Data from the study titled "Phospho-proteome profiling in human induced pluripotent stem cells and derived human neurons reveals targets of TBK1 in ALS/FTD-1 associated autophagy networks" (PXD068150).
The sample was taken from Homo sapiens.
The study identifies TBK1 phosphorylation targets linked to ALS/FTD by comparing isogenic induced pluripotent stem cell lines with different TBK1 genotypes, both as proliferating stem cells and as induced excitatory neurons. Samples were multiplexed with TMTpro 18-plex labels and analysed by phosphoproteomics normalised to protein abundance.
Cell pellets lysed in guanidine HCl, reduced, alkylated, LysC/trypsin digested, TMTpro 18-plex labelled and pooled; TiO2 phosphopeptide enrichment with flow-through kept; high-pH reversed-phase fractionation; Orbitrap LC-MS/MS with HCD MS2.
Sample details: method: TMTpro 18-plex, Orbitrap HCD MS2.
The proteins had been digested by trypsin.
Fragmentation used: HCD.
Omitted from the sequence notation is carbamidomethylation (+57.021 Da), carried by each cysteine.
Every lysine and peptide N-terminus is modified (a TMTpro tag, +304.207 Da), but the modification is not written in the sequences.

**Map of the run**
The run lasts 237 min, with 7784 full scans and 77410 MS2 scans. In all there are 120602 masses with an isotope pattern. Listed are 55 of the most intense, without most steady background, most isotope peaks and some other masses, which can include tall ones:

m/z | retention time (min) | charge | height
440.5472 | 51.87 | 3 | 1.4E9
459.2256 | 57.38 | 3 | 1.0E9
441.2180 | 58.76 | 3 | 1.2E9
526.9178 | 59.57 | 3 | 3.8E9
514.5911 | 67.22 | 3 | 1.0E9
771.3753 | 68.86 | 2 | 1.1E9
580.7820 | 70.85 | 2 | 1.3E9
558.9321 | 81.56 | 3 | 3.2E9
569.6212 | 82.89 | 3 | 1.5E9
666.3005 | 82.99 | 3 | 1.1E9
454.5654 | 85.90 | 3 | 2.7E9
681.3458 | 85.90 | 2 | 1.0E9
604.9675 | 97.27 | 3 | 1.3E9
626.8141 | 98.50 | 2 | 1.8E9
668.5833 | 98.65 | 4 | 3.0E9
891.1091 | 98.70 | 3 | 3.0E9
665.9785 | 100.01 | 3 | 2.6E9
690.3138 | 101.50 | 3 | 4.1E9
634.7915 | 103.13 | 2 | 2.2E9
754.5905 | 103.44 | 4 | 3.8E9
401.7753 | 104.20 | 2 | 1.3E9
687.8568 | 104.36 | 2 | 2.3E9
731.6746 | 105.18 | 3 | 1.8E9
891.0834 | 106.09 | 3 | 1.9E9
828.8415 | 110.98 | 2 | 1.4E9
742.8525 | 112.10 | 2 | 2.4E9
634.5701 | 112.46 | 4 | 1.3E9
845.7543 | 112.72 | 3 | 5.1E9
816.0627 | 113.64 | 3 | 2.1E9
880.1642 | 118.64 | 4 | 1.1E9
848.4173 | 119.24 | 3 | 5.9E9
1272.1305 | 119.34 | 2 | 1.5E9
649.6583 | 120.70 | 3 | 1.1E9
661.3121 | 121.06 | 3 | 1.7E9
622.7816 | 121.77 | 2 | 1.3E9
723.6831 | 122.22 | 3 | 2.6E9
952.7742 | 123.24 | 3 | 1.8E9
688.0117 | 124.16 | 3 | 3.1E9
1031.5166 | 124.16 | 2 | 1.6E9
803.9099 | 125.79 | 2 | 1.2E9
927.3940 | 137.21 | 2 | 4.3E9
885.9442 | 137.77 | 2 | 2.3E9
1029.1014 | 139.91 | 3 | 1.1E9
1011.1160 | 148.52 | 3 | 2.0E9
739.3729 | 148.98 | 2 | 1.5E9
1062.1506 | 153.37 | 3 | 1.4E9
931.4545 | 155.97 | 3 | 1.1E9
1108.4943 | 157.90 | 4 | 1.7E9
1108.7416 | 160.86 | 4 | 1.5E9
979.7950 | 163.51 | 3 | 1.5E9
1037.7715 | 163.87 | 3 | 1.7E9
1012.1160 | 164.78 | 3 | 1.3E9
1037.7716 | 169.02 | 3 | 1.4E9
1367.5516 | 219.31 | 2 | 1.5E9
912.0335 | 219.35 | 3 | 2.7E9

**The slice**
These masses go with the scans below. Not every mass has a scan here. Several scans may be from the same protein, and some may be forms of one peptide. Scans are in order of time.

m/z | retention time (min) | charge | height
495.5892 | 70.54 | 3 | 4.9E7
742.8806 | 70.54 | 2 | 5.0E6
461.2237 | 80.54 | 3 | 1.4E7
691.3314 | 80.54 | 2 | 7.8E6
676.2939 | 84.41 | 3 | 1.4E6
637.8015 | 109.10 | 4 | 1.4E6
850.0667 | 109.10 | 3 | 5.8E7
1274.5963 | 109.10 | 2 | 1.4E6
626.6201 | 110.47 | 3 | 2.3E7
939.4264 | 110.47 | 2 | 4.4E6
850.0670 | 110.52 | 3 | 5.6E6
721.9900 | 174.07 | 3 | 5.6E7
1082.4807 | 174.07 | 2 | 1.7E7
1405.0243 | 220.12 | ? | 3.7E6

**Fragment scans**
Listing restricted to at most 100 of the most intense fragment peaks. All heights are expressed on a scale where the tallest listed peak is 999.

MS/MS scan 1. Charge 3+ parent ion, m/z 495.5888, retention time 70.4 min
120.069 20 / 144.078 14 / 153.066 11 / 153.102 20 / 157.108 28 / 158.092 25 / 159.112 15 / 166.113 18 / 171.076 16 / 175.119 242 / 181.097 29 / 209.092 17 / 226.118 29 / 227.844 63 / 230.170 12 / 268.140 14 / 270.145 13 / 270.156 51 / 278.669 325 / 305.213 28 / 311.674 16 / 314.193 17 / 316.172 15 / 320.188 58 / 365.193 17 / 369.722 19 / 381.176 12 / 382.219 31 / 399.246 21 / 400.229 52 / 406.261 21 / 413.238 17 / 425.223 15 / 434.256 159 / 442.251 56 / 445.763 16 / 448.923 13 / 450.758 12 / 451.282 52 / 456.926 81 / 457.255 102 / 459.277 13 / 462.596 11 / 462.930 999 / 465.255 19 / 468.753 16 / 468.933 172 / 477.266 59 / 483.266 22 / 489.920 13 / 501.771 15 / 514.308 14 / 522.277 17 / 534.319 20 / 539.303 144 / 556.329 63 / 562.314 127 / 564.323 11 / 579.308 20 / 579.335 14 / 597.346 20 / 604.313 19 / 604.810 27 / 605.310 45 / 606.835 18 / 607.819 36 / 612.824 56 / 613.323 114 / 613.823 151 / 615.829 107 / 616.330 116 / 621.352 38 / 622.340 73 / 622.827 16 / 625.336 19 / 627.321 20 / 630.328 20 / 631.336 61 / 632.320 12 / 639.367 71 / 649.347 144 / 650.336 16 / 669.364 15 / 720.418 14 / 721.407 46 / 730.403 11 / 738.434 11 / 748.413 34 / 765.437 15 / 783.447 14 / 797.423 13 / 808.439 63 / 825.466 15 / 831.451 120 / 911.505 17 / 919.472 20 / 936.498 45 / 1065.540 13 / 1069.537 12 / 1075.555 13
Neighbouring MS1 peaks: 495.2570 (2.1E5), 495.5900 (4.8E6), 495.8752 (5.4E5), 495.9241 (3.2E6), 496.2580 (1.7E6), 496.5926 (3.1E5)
Fragment ions: y1 at 175.119 | y2^2 at 166.113 | y3 at 459.277 | y4 at 556.329 | y4^2 at 278.669 | b1 at 434.256 | b2 at 562.314 | b3 at 649.347 | b4 at 748.413 | y1-18 at 157.108 | y1-17 at 158.092 | y2-17 at 314.193 | y3-17 at 442.251 | y4-17 at 539.303 | y4-17^2 at 270.156 | y5-98 at 639.367 | y5-98^2 at 320.188 | y6-98 at 738.434 | y6-98^2 at 369.722 | y7-98 at 825.466 | y7-98^2 at 413.238 | y8-98^2 at 477.266 | b3-18 at 631.336 | b3-17 at 632.320 | b4-18 at 730.403 | b5-98 at 831.451 | b8-98^2 at 606.835 | a1 at 406.261 | a2 at 534.319 | a3 at 621.352 | a4 at 720.418 | prec-98^3 at 462.930 | internal-PQ at 226.118 | internal-PQR at 382.219 | tag ion at 305.213
What it could be:
1. EQSVT[Phospho]PQRR (prob. 0.99)
Protein: Serine/arginine repetitive matrix protein 2 (SRRM2, Q9UQ35)

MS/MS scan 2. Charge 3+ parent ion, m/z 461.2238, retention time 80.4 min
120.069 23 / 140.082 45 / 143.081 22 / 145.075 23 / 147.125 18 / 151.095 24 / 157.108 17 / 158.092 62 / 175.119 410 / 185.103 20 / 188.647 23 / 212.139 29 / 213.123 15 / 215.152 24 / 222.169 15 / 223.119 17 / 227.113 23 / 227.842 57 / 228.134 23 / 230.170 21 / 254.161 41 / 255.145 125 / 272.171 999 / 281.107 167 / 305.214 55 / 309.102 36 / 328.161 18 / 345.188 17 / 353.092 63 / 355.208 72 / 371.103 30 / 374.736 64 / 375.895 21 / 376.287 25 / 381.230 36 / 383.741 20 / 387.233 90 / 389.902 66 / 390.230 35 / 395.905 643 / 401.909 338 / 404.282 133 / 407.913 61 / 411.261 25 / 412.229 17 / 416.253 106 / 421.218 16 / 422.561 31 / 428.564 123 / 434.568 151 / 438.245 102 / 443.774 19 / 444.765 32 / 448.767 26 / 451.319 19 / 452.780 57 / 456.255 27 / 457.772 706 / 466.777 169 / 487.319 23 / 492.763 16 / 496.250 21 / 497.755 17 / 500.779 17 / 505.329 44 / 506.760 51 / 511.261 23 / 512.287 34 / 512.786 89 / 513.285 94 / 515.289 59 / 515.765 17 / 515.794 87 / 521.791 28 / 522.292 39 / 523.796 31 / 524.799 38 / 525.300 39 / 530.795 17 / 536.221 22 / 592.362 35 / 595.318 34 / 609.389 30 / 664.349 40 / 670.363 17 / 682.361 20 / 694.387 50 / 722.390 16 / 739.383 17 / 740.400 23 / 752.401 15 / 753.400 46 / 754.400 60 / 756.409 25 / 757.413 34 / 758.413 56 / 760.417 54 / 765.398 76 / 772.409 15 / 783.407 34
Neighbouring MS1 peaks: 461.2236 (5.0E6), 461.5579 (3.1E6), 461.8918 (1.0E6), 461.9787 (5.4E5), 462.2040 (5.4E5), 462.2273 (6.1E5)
Fragment ions: y1 at 175.119 | y2 at 272.171 | b1 at 404.282 | b2 at 505.329 | b3 at 592.362 | b4^2 at 374.736 | y1-18 at 157.108 | y1-17 at 158.092 | y2-18 at 254.161 | y2-17 at 255.145 | y3-98 at 355.208 | y4-98 at 536.221 | b2-18 at 487.319 | b5-98^2 at 416.253 | b6-98^2 at 506.760 | a1 at 376.287 | prec-98^3 at 428.564 | internal-TSR at 345.188 | tag ion at 305.214
What it could be:
1. VTSRT[Phospho]T[Phospho]PR (prob. 0.80)
2. VTS[Phospho]RTT[Phospho]PR (prob. 0.15)
Protein: Serine/arginine repetitive matrix protein 2 (SRRM2, Q9UQ35)

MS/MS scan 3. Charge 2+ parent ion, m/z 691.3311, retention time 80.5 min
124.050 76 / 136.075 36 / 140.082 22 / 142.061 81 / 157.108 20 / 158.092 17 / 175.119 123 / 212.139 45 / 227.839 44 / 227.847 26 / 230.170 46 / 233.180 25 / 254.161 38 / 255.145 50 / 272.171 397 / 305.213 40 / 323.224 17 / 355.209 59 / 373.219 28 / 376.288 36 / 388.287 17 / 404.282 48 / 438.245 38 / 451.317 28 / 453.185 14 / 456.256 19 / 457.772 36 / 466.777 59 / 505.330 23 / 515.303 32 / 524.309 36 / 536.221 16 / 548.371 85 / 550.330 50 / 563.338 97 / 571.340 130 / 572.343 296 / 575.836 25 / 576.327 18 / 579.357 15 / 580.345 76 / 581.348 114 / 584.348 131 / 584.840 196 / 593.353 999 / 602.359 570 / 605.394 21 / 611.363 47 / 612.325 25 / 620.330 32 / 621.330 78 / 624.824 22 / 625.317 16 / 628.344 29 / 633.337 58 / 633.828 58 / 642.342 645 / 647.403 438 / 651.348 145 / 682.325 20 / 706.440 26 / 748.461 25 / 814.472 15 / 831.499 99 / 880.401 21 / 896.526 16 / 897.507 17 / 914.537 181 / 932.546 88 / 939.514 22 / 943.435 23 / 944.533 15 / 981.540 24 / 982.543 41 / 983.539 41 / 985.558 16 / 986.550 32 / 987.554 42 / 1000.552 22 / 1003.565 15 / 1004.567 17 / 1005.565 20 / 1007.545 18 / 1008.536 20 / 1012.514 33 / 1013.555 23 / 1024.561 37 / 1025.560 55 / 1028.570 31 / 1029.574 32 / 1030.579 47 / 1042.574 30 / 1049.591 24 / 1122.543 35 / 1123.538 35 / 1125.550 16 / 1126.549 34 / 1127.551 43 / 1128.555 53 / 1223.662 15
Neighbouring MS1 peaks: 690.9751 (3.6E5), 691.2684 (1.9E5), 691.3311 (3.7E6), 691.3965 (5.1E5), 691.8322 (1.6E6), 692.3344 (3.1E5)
Fragment ions: y1 at 175.119 | y2 at 272.171 | y3 at 453.185 | b1 at 404.282 | b2 at 505.330 | b4 at 748.461 | y1-18 at 157.108 | y1-17 at 158.092 | y2-18 at 254.161 | y2-17 at 255.145 | y3-98 at 355.209 | y4-98 at 536.221 | y7-98 at 880.401 | b5-98 at 831.499 | b6-98 at 1012.514 | a1 at 376.288 | prec-98^2 at 642.342 | prec-18^2 at 682.325 | tag ion at 305.213
What it could be:
1. VTSRT[Phospho]T[Phospho]PR (prob. 0.85)
2. VTS[Phospho]RTT[Phospho]PR (prob. 0.10)
Protein: Serine/arginine repetitive matrix protein 2 (SRRM2, Q9UQ35)

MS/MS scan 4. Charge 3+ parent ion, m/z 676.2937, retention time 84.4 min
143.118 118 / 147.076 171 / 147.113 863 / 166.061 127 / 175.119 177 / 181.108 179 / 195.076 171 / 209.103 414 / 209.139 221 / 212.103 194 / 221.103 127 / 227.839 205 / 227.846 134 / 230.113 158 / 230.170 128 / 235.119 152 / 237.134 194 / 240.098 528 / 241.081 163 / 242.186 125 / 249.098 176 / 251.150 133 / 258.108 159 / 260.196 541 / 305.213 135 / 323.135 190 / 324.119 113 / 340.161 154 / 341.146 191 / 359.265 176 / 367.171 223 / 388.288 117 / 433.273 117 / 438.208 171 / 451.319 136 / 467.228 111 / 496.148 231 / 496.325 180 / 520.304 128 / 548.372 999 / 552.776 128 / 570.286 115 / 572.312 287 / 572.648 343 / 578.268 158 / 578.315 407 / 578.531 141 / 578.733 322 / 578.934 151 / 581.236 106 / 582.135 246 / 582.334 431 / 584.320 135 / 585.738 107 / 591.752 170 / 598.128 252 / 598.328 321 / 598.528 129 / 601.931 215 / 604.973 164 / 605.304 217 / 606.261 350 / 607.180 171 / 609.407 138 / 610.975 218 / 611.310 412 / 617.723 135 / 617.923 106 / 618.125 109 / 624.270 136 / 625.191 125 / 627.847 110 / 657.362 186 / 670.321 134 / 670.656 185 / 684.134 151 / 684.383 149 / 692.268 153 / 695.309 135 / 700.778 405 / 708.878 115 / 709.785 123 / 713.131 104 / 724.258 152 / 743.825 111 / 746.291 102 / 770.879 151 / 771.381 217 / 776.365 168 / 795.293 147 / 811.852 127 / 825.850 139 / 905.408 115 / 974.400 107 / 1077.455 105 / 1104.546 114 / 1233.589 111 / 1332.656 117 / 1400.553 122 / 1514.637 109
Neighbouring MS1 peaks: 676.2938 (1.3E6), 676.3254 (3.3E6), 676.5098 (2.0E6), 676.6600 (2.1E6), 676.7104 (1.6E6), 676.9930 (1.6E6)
Fragment ions: no assignments
What it could be: unknown

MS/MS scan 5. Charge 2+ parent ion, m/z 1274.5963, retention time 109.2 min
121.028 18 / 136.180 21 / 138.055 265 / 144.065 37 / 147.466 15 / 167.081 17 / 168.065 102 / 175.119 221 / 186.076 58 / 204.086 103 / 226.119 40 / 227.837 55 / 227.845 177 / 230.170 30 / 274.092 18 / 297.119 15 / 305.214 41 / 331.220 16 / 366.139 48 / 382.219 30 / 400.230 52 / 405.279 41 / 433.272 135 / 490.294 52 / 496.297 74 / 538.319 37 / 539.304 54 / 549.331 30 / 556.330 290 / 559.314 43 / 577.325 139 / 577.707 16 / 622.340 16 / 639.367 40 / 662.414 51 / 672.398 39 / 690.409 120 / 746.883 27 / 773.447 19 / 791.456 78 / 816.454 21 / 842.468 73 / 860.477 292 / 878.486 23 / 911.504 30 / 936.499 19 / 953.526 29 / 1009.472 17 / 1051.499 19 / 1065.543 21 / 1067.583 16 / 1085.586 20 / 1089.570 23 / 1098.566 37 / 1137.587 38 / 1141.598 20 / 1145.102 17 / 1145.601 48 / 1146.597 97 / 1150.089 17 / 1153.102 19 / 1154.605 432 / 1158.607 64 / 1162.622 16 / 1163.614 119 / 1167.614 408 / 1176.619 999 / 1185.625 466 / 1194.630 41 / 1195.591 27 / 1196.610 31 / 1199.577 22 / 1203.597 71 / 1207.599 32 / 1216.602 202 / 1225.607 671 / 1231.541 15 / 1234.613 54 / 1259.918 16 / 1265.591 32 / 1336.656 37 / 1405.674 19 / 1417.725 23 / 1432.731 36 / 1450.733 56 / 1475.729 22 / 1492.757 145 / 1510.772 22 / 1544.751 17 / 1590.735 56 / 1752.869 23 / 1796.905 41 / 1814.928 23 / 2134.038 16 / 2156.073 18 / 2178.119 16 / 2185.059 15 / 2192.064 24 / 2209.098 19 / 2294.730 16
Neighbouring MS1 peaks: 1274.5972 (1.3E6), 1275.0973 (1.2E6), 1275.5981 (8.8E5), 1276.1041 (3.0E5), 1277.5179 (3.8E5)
Fragment ions: y1 at 175.119 | y2 at 331.220 | y4 at 556.330 | y8 at 1051.499 | y13 at 1590.735 | b1 at 433.272 | b2 at 490.294 | b3 at 577.325 | b4 at 690.409 | b5 at 791.456 | y4-18 at 538.319 | y4-17 at 539.304 | y5-98 at 639.367 | y8-98 at 953.526 | y10-98 at 1196.610 | y13-98 at 1492.757 | y13-98^2 at 746.883 | y18-98^2 at 1009.472 | b3-18 at 559.314 | b4-18 at 672.398 | b5-18 at 773.447 | b6-98 at 860.477 | b8-98 at 1085.586 | a1 at 405.279 | a3 at 549.331 | a4 at 662.414 | prec-98^2 at 1225.607 | prec-18^2 at 1265.591 | internal-PQR at 382.219 | tag ion at 305.214
What it could be:
1. QGSITS[Phospho]PQANEQSVT[Phospho]PQRR (prob. 0.95)
Protein: Serine/arginine repetitive matrix protein 2 (SRRM2, Q9UQ35)

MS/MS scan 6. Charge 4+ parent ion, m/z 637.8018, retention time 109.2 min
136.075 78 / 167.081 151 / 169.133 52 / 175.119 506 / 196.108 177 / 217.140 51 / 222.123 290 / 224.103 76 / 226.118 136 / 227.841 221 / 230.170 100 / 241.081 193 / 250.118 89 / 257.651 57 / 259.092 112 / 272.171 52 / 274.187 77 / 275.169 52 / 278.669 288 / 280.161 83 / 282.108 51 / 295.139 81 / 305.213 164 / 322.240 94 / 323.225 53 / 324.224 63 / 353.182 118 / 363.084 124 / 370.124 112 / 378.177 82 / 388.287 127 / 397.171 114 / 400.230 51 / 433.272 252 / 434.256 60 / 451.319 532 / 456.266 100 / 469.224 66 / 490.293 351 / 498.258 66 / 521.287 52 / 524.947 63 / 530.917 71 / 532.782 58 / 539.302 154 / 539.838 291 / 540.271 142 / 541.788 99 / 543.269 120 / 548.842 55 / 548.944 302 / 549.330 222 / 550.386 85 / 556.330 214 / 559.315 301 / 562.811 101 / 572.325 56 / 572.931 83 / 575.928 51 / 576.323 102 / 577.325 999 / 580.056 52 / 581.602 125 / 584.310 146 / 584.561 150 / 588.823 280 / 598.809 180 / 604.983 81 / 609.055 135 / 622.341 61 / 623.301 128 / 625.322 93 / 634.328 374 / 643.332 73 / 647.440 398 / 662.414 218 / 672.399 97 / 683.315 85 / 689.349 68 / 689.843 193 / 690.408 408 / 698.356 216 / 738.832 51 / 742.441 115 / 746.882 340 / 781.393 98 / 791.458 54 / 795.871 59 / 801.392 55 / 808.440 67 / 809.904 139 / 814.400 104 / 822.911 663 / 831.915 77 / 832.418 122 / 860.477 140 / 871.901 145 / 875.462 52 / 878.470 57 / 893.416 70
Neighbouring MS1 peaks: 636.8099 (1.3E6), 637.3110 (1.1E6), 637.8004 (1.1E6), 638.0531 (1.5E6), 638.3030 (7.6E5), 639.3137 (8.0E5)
Same neutral mass as scan 5, at another charge and at about the same time. Recurring here: that scan's b1, b2, b3, b4, b5, y1 and y4.
Fragment ions: y1 at 175.119 | y4 at 556.330 | y4^2 at 278.669 | y11^2 at 683.315 | y13^2 at 795.871 | y13^3 at 530.917 | b1 at 433.272 | b2 at 490.293 | b3 at 577.325 | b4 at 690.408 | b5 at 791.458 | y4-17 at 539.302 | y9-98^2 at 541.788 | y10-98^2 at 598.809 | y11-98^2 at 634.328 | y12-98^2 at 698.356 | y12-17^2 at 738.832 | y13-98^2 at 746.882 | b3-18 at 559.315 | b4-18 at 672.399 | b6-98 at 860.477 | a3 at 549.330 | a4 at 662.414 | tag ion at 305.213
What it could be:
1. QGSITS[Phospho]PQANEQSVT[Phospho]PQRR (prob. 0.50)
2. QGSITS[Phospho]PQANEQS[Phospho]VTPQRR (prob. 0.45)
Protein: Serine/arginine repetitive matrix protein 2 (SRRM2, Q9UQ35)

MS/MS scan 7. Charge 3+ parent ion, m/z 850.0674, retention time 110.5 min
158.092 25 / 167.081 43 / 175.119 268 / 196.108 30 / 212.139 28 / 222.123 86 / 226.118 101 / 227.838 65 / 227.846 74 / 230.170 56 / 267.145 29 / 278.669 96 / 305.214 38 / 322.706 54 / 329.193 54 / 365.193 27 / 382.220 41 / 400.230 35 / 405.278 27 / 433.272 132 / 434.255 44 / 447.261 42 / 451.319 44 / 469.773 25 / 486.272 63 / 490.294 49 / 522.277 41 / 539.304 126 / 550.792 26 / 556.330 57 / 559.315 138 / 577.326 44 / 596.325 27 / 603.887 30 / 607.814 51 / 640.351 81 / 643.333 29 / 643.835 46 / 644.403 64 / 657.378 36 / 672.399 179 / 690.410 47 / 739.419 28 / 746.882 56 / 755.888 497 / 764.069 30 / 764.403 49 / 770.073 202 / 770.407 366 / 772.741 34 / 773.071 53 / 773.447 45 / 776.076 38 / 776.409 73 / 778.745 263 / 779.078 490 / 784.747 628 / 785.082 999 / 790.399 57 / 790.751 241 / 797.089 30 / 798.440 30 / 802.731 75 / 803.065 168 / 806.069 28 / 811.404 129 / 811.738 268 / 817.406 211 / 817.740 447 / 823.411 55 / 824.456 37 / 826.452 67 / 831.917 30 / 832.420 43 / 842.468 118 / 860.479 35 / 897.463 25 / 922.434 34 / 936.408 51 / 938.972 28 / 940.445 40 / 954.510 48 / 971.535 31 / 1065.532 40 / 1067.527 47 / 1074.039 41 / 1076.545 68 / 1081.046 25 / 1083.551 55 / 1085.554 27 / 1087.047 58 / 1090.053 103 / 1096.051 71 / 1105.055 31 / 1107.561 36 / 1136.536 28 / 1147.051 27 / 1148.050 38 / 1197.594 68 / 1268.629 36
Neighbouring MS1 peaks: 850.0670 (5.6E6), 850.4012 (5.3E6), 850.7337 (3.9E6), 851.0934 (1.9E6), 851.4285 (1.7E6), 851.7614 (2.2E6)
The same neutral mass as scan 5, at another charge. A modification may sit on another residue here, which would move the fragments between the two sites. Recurring here: scan 5's b1, b2, b3, b4, y1 and y4.
Fragment ions: y1 at 175.119 | y4 at 556.330 | y4^2 at 278.669 | y5 at 657.378 | y5^2 at 329.193 | y8 at 971.535 | y8^2 at 486.272 | y9^2 at 550.792 | y10^2 at 607.814 | y11^2 at 643.333 | y13^2 at 755.888 | b1 at 433.272 | b2 at 490.294 | b3 at 577.326 | b4 at 690.410 | y1-17 at 158.092 | y4-17 at 539.304 | y5-17 at 640.351 | y6-17 at 739.419 | y7-17 at 826.452 | y8-17 at 954.510 | y9-17 at 1083.551 | y10-17 at 1197.594 | y11-17 at 1268.629 | y13-18^2 at 746.882 | y14-98^2 at 790.399 | b3-18 at 559.315 | b4-18 at 672.399 | b5-98 at 773.447 | b6-98 at 940.445 | a1 at 405.278 | prec-98^3 at 817.406 | internal-PQR at 382.220 | tag ion at 305.214 | prec-98^3+i at 817.740
What it could be:
1. QGSIT[Phospho]S[Phospho]PQANEQSVTPQRR (prob. 0.95)
2. QGS[Phospho]ITS[Phospho]PQANEQSVTPQRR (prob. 0.05)
Protein: Serine/arginine repetitive matrix protein 2 (SRRM2, Q9UQ35)

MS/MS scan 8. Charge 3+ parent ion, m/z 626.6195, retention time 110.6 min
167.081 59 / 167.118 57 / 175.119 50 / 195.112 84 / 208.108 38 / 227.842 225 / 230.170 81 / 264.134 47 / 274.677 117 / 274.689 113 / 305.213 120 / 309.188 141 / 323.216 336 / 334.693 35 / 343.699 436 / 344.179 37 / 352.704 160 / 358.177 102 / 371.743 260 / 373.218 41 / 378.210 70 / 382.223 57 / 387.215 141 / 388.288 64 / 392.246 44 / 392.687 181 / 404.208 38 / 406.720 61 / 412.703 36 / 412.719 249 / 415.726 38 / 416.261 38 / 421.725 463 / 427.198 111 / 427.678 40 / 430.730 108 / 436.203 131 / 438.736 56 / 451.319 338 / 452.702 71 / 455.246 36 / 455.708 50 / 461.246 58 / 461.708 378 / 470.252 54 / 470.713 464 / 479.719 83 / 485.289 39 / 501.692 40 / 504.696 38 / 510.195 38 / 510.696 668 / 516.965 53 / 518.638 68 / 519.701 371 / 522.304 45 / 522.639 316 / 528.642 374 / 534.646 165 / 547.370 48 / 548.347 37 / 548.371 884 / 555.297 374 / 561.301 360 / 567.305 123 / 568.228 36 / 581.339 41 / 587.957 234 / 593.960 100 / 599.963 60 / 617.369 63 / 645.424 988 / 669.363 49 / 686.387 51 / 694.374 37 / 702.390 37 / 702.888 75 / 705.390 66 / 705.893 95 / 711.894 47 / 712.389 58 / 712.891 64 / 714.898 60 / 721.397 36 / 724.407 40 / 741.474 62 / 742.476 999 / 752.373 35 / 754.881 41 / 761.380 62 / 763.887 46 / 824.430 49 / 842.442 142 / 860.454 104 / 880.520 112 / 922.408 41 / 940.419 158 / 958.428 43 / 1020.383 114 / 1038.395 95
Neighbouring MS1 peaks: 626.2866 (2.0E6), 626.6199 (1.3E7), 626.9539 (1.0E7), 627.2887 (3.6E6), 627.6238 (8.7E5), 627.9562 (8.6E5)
Fragment ions: y1 at 451.319 | y2 at 548.371 | y2^2 at 274.689 | y3 at 645.424 | y3^2 at 323.216 | y4 at 742.476 | y4^2 at 371.743 | y5^2 at 455.246 | b1 at 392.246 | b2 at 548.347 | b2^2 at 274.677 | b3^2 at 358.177 | b3-98 at 617.369 | b3-98^2 at 309.188 | b4-98^2 at 392.687 | b5-98^2 at 436.203 | b6-98 at 1038.395 | b6-98^2 at 519.701 | b7-98^2 at 568.228 | prec-98^3 at 593.960 | tag ion at 305.213
What it could be:
1. SRS[Phospho]S[Phospho]SS[Phospho]PPPK (prob. 0.60)
2. SRS[Phospho]SS[Phospho]S[Phospho]PPPK (prob. 0.40)
Protein: Serine/arginine repetitive matrix protein 2 (SRRM2, Q9UQ35)

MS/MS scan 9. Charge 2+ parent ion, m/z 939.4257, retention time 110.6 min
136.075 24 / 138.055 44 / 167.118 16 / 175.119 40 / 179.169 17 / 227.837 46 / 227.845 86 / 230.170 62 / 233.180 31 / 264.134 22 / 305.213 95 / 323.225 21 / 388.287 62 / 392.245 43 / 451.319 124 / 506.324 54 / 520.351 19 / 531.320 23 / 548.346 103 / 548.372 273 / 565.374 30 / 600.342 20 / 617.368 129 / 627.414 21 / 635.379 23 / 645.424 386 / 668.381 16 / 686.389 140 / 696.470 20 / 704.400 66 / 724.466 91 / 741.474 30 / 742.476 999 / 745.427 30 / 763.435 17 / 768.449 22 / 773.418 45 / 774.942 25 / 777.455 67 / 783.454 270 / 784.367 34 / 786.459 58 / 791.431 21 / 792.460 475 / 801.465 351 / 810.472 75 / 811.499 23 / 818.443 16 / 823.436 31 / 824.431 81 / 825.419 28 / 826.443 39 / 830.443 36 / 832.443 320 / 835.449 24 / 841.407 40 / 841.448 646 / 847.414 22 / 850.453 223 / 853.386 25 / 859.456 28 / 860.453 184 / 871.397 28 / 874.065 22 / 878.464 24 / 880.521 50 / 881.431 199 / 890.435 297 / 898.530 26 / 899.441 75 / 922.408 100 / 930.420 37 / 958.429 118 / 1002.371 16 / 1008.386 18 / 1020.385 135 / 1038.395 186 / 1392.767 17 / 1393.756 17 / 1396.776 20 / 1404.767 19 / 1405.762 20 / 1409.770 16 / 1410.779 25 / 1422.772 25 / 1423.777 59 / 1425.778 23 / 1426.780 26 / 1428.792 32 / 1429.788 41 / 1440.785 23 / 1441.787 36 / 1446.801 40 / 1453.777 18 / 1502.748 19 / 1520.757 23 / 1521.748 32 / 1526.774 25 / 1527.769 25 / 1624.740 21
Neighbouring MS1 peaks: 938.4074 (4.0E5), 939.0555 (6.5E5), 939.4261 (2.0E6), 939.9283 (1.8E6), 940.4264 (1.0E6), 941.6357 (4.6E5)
Fragment ions: y1 at 451.319 | y2 at 548.372 | y3 at 645.424 | y4 at 742.476 | b1 at 392.245 | b2 at 548.346 | b3 at 635.379 | y3-18 at 627.414 | y4-18 at 724.466 | y5-98 at 811.499 | b2-17 at 531.320 | b3-18 at 617.368 | b4-98 at 704.400 | b4-18 at 784.367 | b5-98 at 871.397 | b6-98 at 1038.395 | a2 at 520.351 | prec-98^2 at 890.435 | prec-18^2 at 930.420 | tag ion at 305.213
What it could be:
1. SRSS[Phospho]S[Phospho]S[Phospho]PPPK (prob. 0.75)
2. SRS[Phospho]SS[Phospho]S[Phospho]PPPK (prob. 0.10)
3. SRS[Phospho]S[Phospho]SS[Phospho]PPPK (prob. 0.10)
Protein: Serine/arginine repetitive matrix protein 2 (SRRM2, Q9UQ35)

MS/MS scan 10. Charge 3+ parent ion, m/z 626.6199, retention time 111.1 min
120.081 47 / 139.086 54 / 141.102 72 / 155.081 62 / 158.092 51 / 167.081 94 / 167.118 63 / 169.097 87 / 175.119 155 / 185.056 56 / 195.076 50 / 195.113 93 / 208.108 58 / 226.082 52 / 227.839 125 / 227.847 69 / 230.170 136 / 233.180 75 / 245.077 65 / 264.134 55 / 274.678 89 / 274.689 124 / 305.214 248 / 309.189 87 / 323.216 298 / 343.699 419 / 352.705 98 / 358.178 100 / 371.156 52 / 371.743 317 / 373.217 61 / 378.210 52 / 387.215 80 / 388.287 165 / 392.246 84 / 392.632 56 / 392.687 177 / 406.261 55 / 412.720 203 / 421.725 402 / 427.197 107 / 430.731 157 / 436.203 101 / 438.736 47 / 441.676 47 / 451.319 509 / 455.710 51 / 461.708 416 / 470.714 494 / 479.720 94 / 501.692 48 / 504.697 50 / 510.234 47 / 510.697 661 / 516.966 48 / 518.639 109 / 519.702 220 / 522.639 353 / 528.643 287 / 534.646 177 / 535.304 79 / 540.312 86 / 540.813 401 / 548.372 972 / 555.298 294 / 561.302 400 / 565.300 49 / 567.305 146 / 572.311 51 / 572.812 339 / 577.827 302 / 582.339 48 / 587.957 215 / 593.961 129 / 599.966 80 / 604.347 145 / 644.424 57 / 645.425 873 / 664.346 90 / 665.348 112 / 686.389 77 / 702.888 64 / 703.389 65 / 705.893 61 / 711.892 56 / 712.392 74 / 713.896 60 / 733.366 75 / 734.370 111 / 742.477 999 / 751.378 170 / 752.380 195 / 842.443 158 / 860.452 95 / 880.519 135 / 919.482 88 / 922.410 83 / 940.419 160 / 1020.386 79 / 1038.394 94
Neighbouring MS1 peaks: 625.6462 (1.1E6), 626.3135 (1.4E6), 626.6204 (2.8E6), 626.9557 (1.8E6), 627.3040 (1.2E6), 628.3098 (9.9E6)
Fragment ions: y1 at 451.319 | y2 at 548.372 | y2^2 at 274.689 | y3 at 645.425 | y3^2 at 323.216 | y4 at 742.477 | y4^2 at 371.743 | b1 at 392.246 | b2^2 at 274.678 | b3^2 at 358.178 | b4^2 at 441.676 | b3-98^2 at 309.189 | b4-98^2 at 392.687 | b5-98^2 at 436.203 | b6-98 at 1038.394 | b6-98^2 at 519.702 | prec-98^3 at 593.961 | tag ion at 305.214
What it could be:
1. SRS[Phospho]S[Phospho]SS[Phospho]PPPK (prob. 0.85)
2. SRS[Phospho]SS[Phospho]S[Phospho]PPPK (prob. 0.05)
Protein: Serine/arginine repetitive matrix protein 2 (SRRM2, Q9UQ35)

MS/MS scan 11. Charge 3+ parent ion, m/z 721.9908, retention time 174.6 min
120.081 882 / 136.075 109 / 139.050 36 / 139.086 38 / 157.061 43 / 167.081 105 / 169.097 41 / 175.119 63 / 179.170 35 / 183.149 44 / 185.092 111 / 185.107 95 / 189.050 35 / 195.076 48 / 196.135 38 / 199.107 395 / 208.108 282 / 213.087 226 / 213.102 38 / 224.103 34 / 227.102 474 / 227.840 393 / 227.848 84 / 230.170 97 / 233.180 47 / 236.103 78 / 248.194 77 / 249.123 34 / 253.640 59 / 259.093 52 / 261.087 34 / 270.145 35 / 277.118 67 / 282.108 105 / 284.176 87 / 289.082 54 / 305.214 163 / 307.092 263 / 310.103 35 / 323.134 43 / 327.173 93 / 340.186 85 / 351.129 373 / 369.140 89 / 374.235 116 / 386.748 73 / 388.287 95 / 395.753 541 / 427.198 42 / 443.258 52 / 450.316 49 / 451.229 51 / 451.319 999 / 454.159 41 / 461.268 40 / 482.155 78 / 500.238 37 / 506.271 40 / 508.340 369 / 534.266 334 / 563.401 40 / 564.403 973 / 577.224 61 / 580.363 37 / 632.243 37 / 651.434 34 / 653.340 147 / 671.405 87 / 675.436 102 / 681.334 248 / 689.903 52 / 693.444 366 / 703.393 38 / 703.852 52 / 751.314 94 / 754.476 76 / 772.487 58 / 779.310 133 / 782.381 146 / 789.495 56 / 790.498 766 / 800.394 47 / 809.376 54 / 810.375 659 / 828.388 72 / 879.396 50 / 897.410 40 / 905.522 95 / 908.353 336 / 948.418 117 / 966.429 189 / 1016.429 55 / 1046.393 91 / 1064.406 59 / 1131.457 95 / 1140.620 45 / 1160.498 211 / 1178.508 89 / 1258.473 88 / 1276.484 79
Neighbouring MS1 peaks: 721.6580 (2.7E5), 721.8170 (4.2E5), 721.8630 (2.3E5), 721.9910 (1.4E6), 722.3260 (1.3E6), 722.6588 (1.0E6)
Fragment ions: y1 at 451.319 | y2 at 564.403 | y3 at 693.444 | y4 at 790.498 | y4^2 at 395.753 | y5 at 905.522 | b2 at 632.243 | b3 at 779.310 | b4 at 908.353 | y3-18 at 675.436 | y4-18 at 772.487 | y4-18^2 at 386.748 | b2-98 at 534.266 | b3-98 at 681.334 | b4-98 at 810.375 | b5-98 at 897.410 | b6-98 at 1064.406 | b8-98 at 1276.484 | a3 at 751.314 | internal-PD-28 at 185.092 | internal-PE-28 at 199.107 | internal-PD at 213.087 | internal-PE at 227.102 | internal-FE-28 at 249.123 | internal-FE at 277.118 | internal-PEL at 340.186 | imm(F) at 120.081 | tag ion at 305.214
What it could be:
1. S[Phospho]CFESS[Phospho]PDPELK (prob. 0.95)
Protein: Serine/arginine repetitive matrix protein 2 (SRRM2, Q9UQ35)

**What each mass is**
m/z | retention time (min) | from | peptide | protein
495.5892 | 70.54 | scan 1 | EQSVT[Phospho]PQRR | SRRM2
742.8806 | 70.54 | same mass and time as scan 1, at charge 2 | EQSVT[Phospho]PQRR | SRRM2
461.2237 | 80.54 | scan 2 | VTSRT[Phospho]T[Phospho]PR (site uncertain) | SRRM2
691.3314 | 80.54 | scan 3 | VTSRT[Phospho]T[Phospho]PR (site uncertain) | SRRM2
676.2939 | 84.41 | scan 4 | not assigned | -
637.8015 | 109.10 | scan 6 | QGSITS[Phospho]PQANEQSVT[Phospho]PQRR (site uncertain) | SRRM2
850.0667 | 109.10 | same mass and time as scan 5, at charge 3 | QGSITS[Phospho]PQANEQSVT[Phospho]PQRR | SRRM2
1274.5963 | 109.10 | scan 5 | QGSITS[Phospho]PQANEQSVT[Phospho]PQRR | SRRM2
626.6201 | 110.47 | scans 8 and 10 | SRS[Phospho]S[Phospho]SS[Phospho]PPPK (site uncertain) | SRRM2
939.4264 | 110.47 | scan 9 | SRSS[Phospho]S[Phospho]S[Phospho]PPPK (site uncertain) | SRRM2
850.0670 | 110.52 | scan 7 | QGSIT[Phospho]S[Phospho]PQANEQSVTPQRR (site uncertain) | SRRM2
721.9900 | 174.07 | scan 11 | S[Phospho]CFESS[Phospho]PDPELK | SRRM2
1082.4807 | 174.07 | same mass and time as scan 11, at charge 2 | S[Phospho]CFESS[Phospho]PDPELK | SRRM2
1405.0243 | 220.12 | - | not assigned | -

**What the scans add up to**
- Scans 1, 2, 3, 5, 6, 7, 8, 9, 10 and 11: 5 peptides of Serine/arginine repetitive matrix protein 2 (SRRM2, Q9UQ35). These scans cover residues 815-824, 852-882 and 941-948 of its 2752 residues.